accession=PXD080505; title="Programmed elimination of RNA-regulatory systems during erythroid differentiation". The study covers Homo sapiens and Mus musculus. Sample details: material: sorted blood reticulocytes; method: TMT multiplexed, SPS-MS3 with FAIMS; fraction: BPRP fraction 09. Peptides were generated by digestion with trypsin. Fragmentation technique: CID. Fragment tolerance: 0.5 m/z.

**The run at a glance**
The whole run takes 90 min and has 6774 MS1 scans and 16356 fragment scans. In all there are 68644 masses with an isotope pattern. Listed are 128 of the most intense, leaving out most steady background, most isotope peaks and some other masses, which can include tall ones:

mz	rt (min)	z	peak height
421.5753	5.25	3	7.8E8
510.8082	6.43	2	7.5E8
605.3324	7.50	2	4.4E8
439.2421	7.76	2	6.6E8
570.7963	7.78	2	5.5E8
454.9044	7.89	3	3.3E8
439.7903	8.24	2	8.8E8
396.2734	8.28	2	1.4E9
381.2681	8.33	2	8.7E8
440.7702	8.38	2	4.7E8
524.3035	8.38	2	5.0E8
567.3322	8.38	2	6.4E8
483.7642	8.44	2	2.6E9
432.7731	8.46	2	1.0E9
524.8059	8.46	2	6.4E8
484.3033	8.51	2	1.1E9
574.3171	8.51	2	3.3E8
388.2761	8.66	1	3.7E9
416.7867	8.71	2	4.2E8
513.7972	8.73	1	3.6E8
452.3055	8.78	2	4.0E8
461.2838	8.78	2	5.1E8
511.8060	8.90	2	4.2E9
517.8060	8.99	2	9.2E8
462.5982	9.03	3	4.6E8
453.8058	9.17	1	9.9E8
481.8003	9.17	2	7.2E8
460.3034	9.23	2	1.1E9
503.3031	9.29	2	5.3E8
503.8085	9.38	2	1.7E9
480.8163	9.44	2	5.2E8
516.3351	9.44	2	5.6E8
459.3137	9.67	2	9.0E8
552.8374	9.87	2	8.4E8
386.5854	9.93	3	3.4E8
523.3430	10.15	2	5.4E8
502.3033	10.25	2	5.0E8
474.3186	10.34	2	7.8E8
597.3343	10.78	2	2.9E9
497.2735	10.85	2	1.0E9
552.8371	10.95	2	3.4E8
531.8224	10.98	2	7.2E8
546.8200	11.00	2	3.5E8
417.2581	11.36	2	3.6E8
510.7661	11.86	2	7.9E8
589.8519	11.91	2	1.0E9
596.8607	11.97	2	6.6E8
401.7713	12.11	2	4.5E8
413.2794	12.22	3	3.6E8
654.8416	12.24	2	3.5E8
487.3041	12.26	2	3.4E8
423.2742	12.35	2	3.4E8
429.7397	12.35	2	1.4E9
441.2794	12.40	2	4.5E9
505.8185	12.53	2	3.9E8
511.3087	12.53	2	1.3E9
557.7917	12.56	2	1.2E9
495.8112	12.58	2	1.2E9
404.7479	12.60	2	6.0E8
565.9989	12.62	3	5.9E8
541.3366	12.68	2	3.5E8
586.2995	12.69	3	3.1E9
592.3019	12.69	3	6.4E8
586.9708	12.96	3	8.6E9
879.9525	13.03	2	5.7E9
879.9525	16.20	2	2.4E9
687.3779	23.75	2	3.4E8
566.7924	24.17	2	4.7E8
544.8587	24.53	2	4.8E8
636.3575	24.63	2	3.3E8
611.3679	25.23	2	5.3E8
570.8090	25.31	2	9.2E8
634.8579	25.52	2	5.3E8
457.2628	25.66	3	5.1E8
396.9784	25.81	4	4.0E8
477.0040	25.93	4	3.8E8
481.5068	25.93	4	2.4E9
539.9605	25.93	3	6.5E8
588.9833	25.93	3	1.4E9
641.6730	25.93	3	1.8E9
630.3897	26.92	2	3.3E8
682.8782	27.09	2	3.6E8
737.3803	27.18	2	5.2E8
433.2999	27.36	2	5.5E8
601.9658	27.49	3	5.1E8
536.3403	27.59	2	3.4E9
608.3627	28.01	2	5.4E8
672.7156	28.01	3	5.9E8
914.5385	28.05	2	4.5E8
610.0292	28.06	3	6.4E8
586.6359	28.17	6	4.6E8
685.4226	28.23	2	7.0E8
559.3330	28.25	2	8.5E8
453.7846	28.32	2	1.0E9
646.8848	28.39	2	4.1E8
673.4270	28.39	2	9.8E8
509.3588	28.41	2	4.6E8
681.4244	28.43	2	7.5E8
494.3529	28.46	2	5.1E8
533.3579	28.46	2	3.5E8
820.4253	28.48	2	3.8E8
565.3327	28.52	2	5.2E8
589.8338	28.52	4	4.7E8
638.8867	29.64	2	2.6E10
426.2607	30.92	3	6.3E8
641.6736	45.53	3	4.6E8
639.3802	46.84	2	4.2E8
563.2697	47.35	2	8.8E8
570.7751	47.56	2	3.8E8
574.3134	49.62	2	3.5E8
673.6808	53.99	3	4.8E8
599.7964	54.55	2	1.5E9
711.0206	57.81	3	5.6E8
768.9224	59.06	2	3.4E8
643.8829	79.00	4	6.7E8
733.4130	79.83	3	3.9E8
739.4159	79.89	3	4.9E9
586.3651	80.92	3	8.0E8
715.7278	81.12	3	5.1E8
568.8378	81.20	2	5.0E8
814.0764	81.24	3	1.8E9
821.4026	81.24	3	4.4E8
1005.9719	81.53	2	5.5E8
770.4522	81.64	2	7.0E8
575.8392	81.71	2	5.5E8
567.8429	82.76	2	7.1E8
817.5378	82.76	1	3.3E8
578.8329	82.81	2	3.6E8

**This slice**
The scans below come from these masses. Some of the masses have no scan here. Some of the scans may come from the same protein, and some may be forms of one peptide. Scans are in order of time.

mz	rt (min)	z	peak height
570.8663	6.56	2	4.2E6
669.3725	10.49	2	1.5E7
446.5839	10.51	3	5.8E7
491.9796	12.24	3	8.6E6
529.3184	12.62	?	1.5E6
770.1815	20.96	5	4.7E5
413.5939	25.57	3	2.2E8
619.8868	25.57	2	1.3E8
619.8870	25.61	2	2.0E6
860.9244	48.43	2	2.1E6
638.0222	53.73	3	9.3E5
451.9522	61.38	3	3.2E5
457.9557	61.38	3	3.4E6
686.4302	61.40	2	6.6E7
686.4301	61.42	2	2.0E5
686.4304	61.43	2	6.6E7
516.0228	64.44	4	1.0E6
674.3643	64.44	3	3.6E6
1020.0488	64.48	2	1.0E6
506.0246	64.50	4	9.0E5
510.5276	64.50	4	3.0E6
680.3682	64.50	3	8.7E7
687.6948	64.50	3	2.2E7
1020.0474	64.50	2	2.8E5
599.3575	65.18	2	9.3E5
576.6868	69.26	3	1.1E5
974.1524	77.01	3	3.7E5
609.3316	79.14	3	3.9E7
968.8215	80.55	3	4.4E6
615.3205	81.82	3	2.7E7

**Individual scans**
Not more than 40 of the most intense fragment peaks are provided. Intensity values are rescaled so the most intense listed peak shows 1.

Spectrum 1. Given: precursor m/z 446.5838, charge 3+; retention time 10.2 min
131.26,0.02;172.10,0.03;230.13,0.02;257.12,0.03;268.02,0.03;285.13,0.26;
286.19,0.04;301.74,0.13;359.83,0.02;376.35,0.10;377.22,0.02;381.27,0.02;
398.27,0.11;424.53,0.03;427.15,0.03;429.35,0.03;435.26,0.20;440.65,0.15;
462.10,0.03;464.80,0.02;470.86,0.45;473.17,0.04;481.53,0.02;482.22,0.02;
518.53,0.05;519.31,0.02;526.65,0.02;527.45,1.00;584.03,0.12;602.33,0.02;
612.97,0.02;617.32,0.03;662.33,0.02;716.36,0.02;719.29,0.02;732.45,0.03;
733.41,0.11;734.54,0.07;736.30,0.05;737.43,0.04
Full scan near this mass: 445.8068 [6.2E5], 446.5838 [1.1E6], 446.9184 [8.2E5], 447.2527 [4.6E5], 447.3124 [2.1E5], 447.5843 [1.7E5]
Top candidate: NGLLSHNPEK[+229.1629]
Estimated confidence: 99%
Other contenders: none
Matched peaks:
y1	376.35
y3++	301.74
y6++	470.86
y7++	527.45
y8++	584.03
b2	172.10
b3	285.13
b4	398.27
b7	736.30
a3	257.12
p-H2O+++	440.65
y1 isotope	377.22

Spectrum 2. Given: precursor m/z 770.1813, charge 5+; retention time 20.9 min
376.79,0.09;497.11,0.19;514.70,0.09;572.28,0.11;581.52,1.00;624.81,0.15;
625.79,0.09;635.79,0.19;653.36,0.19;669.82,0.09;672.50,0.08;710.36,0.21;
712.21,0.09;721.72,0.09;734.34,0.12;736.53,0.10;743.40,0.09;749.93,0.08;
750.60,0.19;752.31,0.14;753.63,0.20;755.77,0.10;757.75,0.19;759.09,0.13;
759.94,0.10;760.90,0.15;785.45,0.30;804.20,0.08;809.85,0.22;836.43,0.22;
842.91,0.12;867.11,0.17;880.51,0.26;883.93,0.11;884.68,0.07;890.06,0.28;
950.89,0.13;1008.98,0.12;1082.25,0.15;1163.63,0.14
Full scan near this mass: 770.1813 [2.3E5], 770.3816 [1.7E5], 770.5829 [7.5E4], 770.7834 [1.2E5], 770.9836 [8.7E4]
Top candidate: [+229.1629]-NRPETSLNQSNVTTEDM[+15.9949]YTNGSPAPGSPAHAK[+229.1629] isolated at M+1
Estimated confidence: 55%
Other contenders: [+229.1629]-N[+0.9840]RPETSLNQSNVTTEDM[+15.9949]YTNGSPAPGSPAHAK[+229.1629] (prob. 20%); [+229.1629]-NRPETSLN[+0.9840]QSNVTTEDM[+15.9949]YTNGSPAPGSPAHAK[+229.1629] (prob. 5%); [+229.1629]-NRPETSLNQSNVTTEDM[+15.9949]YTN[+0.9840]GSPAPGSPAHAK[+229.1629] (prob. 5%)
A deamidated peptide is hard to tell from a heavier isotope of the unmodified one.
Matched peaks for the first candidate:
y5	752.31
y5++	376.79
y10++	581.52
y11++	624.81
y12++	653.36
y13++	710.36
y14++	760.90
b12++	785.45
b15++	950.89
b16++	1008.98
b17++	1082.25
b18++	1163.63

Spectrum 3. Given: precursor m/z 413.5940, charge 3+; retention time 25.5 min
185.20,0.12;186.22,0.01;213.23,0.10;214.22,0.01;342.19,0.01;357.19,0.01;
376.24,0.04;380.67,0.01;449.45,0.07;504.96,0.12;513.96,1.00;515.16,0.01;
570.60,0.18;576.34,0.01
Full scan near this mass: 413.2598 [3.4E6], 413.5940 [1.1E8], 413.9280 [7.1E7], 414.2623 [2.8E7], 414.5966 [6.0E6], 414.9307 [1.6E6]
Top candidate: VLEALHSIK[+229.1629]
Estimated confidence: 99%
Other contenders: none
Matched peaks:
y1	376.24
y6++	449.45
y7++	513.96
y8++	570.60
b2	213.23
y7-H2O++	504.96
a2	185.20

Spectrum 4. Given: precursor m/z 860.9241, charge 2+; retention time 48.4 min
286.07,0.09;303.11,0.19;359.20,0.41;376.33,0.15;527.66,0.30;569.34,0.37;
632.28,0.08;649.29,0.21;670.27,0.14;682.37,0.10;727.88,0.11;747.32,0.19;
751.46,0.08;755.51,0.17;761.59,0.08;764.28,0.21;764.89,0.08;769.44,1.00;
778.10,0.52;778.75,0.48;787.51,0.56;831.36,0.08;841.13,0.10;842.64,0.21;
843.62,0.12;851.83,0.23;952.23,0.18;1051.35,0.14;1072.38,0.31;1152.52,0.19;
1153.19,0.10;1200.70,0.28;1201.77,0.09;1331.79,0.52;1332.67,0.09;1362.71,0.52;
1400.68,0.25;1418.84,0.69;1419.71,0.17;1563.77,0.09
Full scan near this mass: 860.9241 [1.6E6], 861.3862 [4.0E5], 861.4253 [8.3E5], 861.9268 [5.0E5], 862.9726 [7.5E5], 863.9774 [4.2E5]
Top candidate: [+229.1629]-EPITVSSEQMSHF
Estimated confidence: 99%
Other contenders: none
Matched peaks:
y2	303.11
y5	649.29
y6	778.10
y8	952.23
y9	1051.35
y10	1152.52
y12	1362.71
b1	359.20
b3	569.34
b4	670.27
b5	769.44
b8	1072.38
b9	1200.70
b10	1331.79
b11	1418.84
y2-NH3	286.07
y5-NH3	632.28
b5-H2O	751.46
b11-H2O	1400.68
p-H2O++	851.83
b9 isotope	1201.77
b10 isotope	1332.67
b11 isotope	1419.71

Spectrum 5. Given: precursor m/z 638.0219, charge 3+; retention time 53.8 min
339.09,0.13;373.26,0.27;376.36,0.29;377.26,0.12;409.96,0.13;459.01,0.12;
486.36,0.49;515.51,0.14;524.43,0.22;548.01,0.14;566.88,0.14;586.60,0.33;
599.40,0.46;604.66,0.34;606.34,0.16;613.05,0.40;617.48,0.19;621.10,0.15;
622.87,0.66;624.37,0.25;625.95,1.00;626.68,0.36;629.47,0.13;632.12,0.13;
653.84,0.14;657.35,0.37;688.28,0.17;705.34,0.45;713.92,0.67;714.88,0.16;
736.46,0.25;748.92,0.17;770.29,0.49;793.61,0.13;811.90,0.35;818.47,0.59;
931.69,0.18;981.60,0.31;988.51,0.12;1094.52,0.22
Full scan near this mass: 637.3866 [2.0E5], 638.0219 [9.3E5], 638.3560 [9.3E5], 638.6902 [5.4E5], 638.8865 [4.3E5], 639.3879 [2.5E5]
Top candidate: [+229.1629]-SC[+57.0215]EVIIGSTHILTPR
Estimated confidence: 99%
Other contenders: none
Matched peaks:
y3	373.26
y4	486.36
y5	599.40
y6	736.46
y9	981.60
y10	1094.52
y10++	548.01
y11++	604.66
y12++	653.84
b3	606.34
b4	705.34
b5	818.47
b6	931.69
b7	988.51
b10++	657.35
b11++	713.92
b12++	770.29
p-H2O+++	632.12

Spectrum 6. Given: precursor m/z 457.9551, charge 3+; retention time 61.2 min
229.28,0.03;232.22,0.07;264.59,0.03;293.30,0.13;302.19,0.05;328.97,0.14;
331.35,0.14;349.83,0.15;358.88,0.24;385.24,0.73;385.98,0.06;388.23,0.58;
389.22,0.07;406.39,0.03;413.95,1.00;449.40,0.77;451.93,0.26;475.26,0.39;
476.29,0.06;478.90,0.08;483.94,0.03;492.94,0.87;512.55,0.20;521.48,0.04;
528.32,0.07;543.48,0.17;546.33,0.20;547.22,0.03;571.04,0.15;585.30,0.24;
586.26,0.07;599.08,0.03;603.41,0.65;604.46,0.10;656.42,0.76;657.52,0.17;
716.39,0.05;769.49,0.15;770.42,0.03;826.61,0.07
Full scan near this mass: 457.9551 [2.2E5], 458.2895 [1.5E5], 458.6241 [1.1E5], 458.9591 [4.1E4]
Top candidate: [+229.1629]-TLVLIGASGVGR
Estimated confidence: 99%
Other contenders: none
Matched peaks:
y2	232.22
y4	388.23
y5	475.26
y6	546.33
y7	603.41
y7++	302.19
y8	716.39
y8++	358.88
b3	543.48
b4	656.42
b4++	328.97
b5	769.49
b6	826.61
b6++	413.95
b7++	449.40
b8++	492.94
b10++	571.04
y6-H2O	528.32
y7-H2O++	293.30
y8-H2O++	349.83
y9-H2O++	406.39
b8-H2O++	483.94
y3 or b1	331.35
b9-H2O++ or y11-H2O++	512.55
y4 isotope	389.22
y5 isotope	476.29
y6 isotope	547.22
y7 isotope	604.46
b4 isotope	657.52
b5 isotope	770.42

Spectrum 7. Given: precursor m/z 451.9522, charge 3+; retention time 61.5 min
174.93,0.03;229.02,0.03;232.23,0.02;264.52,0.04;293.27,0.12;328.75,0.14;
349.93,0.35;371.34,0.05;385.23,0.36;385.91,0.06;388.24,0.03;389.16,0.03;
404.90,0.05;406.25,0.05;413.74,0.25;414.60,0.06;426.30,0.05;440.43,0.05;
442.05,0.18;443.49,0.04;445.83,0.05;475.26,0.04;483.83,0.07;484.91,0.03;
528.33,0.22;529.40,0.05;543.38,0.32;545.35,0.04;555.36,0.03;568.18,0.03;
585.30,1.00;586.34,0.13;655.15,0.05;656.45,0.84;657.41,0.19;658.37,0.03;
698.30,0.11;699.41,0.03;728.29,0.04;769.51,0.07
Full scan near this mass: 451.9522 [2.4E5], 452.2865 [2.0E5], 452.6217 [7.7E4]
Compared with scan 6, this peptide measures about 18.01 Da lighter. The peaks in common include scan 6's b3, b4, b4++, b5, b6++, y2 and y4. Moved by the same mass, divided by the ion's charge: that scan's b8++ to 483.83, y6 to 528.33, y7 to 585.30, y7++ to 293.27, y8 to 698.30.
Top candidate: [+229.1629]-TLVLIGAS[-18.0106]GVGR
Estimated confidence: 70%
Other contenders: none
Matched peaks:
y2	232.23
y4	388.24
y6	528.33
y7	585.30
y7++	293.27
y8	698.30
y8++	349.93
y9++	406.25
b3	543.38
b4	656.45
b4++	328.75
b5	769.51
b5++	385.23
b6++	413.74
b8++	483.83
b2-H2O	426.30
y6 isotope	529.40
y7 isotope	586.34
b4 isotope	657.41
y8 isotope	699.41

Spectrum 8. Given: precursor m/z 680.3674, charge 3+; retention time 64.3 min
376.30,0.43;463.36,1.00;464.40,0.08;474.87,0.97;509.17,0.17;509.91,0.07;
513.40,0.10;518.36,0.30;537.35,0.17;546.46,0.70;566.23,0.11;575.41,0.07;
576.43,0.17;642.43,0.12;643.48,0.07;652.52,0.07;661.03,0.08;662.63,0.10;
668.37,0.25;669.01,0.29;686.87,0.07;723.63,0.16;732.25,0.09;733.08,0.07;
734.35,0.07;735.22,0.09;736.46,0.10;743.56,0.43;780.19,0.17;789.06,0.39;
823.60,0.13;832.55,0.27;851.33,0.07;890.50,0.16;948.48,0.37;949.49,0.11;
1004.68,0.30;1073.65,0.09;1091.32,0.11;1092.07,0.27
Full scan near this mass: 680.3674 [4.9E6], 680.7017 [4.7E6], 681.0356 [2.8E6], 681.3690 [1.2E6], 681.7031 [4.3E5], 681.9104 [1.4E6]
Top candidate: [+229.1629]-ALVEFTNSPDC[+57.0215]LSK[+229.1629]
Estimated confidence: 99%
Other contenders: none
Matched peaks:
y1	376.30
y2	463.36
y3	576.43
y4	736.46
y5	851.33
y6	948.48
y6++	474.87
y7++	518.36
y8++	575.41
b3	513.40
b4	642.43
b6	890.50
b7	1004.68
b8++	546.46
b10++	652.52
b11++	732.25
b12++	789.06
b13++	832.55
b8-H2O	1073.65
b8-H2O++	537.35
b11-H2O++	723.63
b12-H2O++	780.19
b13-H2O++	823.60
y2 isotope	464.40
y6 isotope	949.49

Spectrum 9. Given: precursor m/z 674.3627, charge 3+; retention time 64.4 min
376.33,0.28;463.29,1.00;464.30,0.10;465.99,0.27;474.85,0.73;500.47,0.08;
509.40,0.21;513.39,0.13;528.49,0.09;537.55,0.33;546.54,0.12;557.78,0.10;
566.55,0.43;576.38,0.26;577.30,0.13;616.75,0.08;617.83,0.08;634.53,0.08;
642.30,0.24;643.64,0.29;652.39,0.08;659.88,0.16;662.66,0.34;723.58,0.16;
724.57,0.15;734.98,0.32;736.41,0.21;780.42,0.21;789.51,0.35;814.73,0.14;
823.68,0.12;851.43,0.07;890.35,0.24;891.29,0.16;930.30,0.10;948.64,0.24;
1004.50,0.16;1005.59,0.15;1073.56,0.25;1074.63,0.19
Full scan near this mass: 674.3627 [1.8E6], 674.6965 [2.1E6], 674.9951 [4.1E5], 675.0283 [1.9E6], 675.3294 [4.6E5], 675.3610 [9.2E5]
Against scan 8, this peptide measures about 18.01 Da lighter. The peaks in common include scan 8's b7, y1, y2, y3, y4, y5, y6 and y6++. Moved by the same mass, divided by the ion's charge: that scan's b8++ to 537.55, b10++ to 643.64, b11++ to 723.58, b13++ to 823.68, y7++ to 509.40.
Top candidate: [+229.1629]-ALVEFTNS[-18.0106]PDC[+57.0215]LSK[+229.1629]
Estimated confidence: 85%
Other contenders: none
Matched peaks:
y1	376.33
y2	463.29
y3	576.38
y4	736.41
y5	851.43
y6	948.64
y6++	474.85
y7++	509.40
y8++	566.55
y9++	616.75
b3	513.39
b4	642.30
b5	789.51
b7	1004.50
b8	1073.56
b8++	537.55
b10++	643.64
b11++	723.58
b13++	823.68
y7-H2O++	500.47
b8-H2O++	528.49
b10-H2O++	634.53
y2 isotope	464.30
y3 isotope	577.30
b8 isotope	1074.63

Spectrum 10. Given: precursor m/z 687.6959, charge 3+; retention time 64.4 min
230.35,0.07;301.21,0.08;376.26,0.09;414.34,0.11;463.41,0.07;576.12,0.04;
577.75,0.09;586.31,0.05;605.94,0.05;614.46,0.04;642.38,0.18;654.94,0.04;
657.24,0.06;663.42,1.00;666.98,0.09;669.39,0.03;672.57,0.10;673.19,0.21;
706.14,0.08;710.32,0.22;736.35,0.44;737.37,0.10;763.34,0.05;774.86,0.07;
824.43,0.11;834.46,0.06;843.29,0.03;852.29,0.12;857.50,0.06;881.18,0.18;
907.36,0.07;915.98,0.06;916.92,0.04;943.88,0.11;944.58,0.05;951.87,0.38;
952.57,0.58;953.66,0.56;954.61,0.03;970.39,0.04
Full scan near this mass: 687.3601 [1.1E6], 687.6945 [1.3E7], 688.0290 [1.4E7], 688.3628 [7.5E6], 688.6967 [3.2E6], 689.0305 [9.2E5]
Against scan 8, this peptide measures about 21.99 Da heavier. Shared peaks include scan 8's b4, y1, y2 and y4. Shifted by that mass, divided by the ion's charge: scan 8's b10++ to 663.42, y6 to 970.39.
Top candidate: [+229.1629]-ALVEFTNSPDC[+57.0215]LSK[+229.1629] + a sodium ion in place of a proton (+21.982 Da) (site open)
Estimated confidence: 90%
Other contenders: none
Matched peaks:
y1	376.26
y2	463.41
y4	736.35
y6	970.39
y10++	710.32
y11++	774.86
y12++	824.43
y13++	881.18
b1	301.21
b2	414.34
b4	642.38
b10++	663.42
b13-H2O++	834.46
y8-NH3++ or y8-H2O++	577.75
y4 isotope	737.37

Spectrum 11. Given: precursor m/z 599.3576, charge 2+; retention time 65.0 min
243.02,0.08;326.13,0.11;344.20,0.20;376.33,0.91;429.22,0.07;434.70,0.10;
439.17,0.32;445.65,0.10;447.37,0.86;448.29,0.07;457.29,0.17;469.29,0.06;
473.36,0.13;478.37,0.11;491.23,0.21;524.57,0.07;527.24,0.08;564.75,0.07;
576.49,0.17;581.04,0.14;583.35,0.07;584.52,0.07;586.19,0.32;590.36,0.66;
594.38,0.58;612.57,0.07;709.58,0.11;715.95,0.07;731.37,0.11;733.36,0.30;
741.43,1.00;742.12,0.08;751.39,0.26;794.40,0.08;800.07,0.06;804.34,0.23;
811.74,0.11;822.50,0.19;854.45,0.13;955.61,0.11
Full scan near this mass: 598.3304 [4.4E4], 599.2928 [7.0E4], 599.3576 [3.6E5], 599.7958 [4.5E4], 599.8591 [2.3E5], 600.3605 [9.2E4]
Top candidate: LETIFFAK[+229.1629]
Estimated confidence: 99%
Other contenders: none
Matched peaks:
y1	376.33
y2	447.37
y3	594.38
y4	741.43
y5	854.45
y6	955.61
y6++	478.37
b2	243.02
b3	344.20
b4	457.29
b6	751.39
b7	822.50
y6-H2O++	469.29
b3-H2O	326.13
b6-H2O	733.36
p-H2O++	590.36
y2 isotope	448.29

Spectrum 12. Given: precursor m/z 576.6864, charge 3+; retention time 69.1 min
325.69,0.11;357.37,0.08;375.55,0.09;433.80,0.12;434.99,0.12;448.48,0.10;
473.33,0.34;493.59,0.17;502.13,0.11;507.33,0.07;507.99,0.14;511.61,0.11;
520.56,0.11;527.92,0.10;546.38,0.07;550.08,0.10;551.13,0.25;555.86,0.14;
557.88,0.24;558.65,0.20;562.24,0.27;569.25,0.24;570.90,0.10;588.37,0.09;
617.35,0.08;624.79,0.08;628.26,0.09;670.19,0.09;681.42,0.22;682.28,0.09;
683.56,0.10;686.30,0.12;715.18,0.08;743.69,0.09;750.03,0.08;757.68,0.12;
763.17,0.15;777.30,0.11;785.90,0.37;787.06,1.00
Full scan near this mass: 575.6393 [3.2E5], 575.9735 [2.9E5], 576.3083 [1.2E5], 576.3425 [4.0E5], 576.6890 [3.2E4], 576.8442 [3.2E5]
Top candidate: unidentified

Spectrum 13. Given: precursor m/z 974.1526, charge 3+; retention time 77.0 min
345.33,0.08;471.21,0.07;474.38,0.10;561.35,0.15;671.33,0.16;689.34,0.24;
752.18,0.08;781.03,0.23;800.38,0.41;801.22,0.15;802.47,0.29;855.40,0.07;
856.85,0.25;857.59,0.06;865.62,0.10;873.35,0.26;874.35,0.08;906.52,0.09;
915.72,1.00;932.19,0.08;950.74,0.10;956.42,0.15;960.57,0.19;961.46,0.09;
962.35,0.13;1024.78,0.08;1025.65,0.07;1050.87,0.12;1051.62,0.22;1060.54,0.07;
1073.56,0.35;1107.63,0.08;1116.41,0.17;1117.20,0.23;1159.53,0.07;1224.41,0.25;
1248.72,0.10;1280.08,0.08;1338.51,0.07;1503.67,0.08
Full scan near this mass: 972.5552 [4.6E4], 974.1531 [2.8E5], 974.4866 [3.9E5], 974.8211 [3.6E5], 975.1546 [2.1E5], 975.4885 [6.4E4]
Top candidate: [+229.1629]-QLAEEPM[+15.9949]DTDQGSTVLSAIQSEVAR
Estimated confidence: 99%
Other contenders: none
Matched peaks:
y4	474.38
y5	561.35
y6	689.34
y7	802.47
y8	873.35
y9	960.57
y10	1073.56
b2	471.21
b5	800.38
b8	1159.53
b11	1503.67
b12++	781.03
b17++	1024.78
b21++	1224.41
b23++	1338.51
y8-H2O	855.40
b15-H2O++	915.72
b18-H2O++	1050.87
b19-H2O++	1107.63
b4 or y6-H2O	671.33
b19++ or y21-H2O++	1116.41
b5 isotope	801.22
y8 isotope	874.35
y9 isotope	961.46

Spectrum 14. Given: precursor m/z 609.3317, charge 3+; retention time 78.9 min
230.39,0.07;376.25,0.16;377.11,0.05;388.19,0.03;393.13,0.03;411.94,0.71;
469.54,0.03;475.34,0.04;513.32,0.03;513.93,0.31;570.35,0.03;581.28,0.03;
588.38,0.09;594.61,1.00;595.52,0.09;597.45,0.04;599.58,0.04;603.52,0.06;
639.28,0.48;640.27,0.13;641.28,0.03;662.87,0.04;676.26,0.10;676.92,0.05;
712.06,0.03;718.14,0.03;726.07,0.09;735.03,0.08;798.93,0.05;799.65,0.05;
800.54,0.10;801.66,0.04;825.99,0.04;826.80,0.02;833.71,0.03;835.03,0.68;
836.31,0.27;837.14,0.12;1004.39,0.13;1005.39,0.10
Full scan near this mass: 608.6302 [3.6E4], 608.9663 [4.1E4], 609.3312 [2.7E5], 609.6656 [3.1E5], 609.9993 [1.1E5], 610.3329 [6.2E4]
Top candidate: [+229.1629]-YMDSYDIVLVK[+229.1629] with a sodium ion in place of a proton (+21.982 Da) (unlocalised)
Estimated confidence: 90%
Other contenders: none
Matched peaks:
y1	376.25
y2	475.34
y3	588.38
y5	800.54
y6++	469.54
y8++	594.61
b1	393.13
b3	639.28
b6++	513.93
b9++	676.26
b10++	726.07
y1 isotope	377.11
b3 isotope	640.27
y5 isotope	801.66

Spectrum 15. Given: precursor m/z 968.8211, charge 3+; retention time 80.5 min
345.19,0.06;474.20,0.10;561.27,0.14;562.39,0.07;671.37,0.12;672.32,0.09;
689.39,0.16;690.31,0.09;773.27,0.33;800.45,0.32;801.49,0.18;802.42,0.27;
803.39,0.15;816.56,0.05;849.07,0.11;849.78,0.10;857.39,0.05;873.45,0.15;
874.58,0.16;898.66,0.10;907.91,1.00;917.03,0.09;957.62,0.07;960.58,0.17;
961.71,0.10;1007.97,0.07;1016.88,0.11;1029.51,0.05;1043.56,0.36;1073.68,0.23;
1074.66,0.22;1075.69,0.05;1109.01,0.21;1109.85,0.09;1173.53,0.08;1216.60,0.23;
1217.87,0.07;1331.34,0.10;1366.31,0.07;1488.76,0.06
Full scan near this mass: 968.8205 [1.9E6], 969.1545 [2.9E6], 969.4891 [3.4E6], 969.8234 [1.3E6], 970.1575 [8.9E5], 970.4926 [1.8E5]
Against scan 13, the neutral mass is about 15.99 Da lighter. The peaks in common include scan 13's b5, y4, y5, y6, y7, y8, y9 and y10. Moved by the same mass, divided by the ion's charge: that scan's b17++ to 1016.88.
Top candidate: [+229.1629]-QLAEEPMDTDQGSTVLSAIQSEVAR
Estimated confidence: 99%
Other contenders: none
Matched peaks:
y3	345.19
y4	474.20
y5	561.27
y6	689.39
y7	802.42
y8	873.45
y9	960.58
y10	1073.68
y23++	1217.87
b4	671.37
b5	800.45
b13++	816.56
b17++	1016.88
b15-H2O++	907.91
y15++ or b12++	773.27
y5 isotope	562.39
y6 isotope	690.31
b5 isotope	801.49
y7 isotope	803.39
y9 isotope	961.71

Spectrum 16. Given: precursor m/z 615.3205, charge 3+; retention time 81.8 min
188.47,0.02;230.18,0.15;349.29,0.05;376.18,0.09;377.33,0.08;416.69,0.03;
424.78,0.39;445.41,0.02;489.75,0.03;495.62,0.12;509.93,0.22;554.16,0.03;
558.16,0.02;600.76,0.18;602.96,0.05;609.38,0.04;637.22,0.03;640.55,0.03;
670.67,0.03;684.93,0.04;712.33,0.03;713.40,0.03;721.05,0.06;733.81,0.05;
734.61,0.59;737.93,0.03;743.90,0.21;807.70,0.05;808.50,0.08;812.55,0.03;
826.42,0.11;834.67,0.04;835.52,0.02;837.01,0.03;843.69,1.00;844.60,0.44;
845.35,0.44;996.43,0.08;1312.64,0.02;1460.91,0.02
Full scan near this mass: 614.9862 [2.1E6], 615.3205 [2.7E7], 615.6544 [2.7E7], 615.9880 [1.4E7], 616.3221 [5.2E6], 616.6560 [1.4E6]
Top candidate: [+229.1629]-FPYMVEWYTK[+229.1629], carrying a sodium ion in place of a proton (+21.982 Da) at an undetermined site
Estimated confidence: 90%
Other contenders: none
Matched peaks:
y1	376.18
y3	640.55
y4	826.42
y5++	489.75
y9++	734.61
b3	637.22
b6++	509.93
b7++	602.96
y2-H2O++	230.18
y4-H2O	808.50
a1	349.29

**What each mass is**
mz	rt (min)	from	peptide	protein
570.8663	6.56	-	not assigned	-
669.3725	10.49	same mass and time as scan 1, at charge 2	NGLLSHNPEK[+229.1629]	Mpp1
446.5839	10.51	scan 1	NGLLSHNPEK[+229.1629]	Mpp1
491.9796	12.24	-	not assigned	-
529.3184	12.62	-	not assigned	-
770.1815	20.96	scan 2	[+229.1629]-NRPETSLNQSNVTTEDM[+15.9949]YTNGSPAPGSPAHAK[+229.1629] isolated at M+1 (uncertain)	Mpp1
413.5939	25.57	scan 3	VLEALHSIK[+229.1629]	Ca2
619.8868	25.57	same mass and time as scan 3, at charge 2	VLEALHSIK[+229.1629]	Ca2
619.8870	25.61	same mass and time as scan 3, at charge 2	VLEALHSIK[+229.1629]	Ca2
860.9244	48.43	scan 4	[+229.1629]-EPITVSSEQMSHF	Ca2
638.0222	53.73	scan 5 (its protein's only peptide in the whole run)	[+229.1629]-SC[+57.0215]EVIIGSTHILTPR	Stxbp3 (rests on one peptide)
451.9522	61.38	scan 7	[+229.1629]-TLVLIGAS[-18.0106]GVGR (uncertain)	Mpp1, if the peptide is right
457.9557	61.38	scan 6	[+229.1629]-TLVLIGASGVGR	Mpp1
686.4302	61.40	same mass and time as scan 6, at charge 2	[+229.1629]-TLVLIGASGVGR	Mpp1
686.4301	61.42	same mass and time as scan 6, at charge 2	[+229.1629]-TLVLIGASGVGR	Mpp1
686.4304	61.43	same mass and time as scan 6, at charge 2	[+229.1629]-TLVLIGASGVGR	Mpp1
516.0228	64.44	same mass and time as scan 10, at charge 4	[+229.1629]-ALVEFTNSPDC[+57.0215]LSK[+229.1629] plus a sodium ion in place of a proton (+21.982 Da), site not determined	Xpo7
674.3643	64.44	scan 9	[+229.1629]-ALVEFTNS[-18.0106]PDC[+57.0215]LSK[+229.1629]	Xpo7
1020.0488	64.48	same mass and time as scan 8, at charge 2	[+229.1629]-ALVEFTNSPDC[+57.0215]LSK[+229.1629]	Xpo7
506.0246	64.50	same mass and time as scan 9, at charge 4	[+229.1629]-ALVEFTNS[-18.0106]PDC[+57.0215]LSK[+229.1629]	Xpo7
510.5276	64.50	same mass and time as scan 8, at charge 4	[+229.1629]-ALVEFTNSPDC[+57.0215]LSK[+229.1629]	Xpo7
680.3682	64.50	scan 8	[+229.1629]-ALVEFTNSPDC[+57.0215]LSK[+229.1629]	Xpo7
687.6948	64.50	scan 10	[+229.1629]-ALVEFTNSPDC[+57.0215]LSK[+229.1629] plus a sodium ion in place of a proton (+21.982 Da), site not determined	Xpo7
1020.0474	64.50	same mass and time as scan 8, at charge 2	[+229.1629]-ALVEFTNSPDC[+57.0215]LSK[+229.1629]	Xpo7
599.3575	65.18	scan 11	LETIFFAK[+229.1629]	Uchl5
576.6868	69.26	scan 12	not assigned	-
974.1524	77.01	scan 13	[+229.1629]-QLAEEPM[+15.9949]DTDQGSTVLSAIQSEVAR	a variant or close relative of Uchl5
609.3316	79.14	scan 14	[+229.1629]-YMDSYDIVLVK[+229.1629] with a sodium ion in place of a proton (+21.982 Da) (unlocalised)	Nt5c3a
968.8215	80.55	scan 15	[+229.1629]-QLAEEPMDTDQGSTVLSAIQSEVAR	a variant or close relative of Uchl5
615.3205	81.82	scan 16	[+229.1629]-FPYMVEWYTK[+229.1629] with a sodium ion in place of a proton (+21.982 Da); the site is not settled	Nt5c3a

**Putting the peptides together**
- Scans 1, 2 and 6: 3 peptides of 55 kDa erythrocyte membrane protein (Mpp1, P70290). These scans cover residues 31-62, 284-295 and 300-309 of its 466 residues. Scan 7 may belong here too.
- Scans 3 and 4: 2 peptides of Carbonic anhydrase 2 (Ca2, P00920). These scans cover residues 159-167 and 213-225 of its 260 residues.
- Scans 11, 13 and 15: 2 peptides of Ubiquitin carboxyl-terminal hydrolase isozyme L5 (Uchl5, Q9WUP7) or of its close relatives.
- Scans 14 and 16: 2 peptides of Cytosolic 5'-nucleotidase 3A (Nt5c3a, Q9D020). These scans cover residues 141-150 and 306-316 of its 331 residues.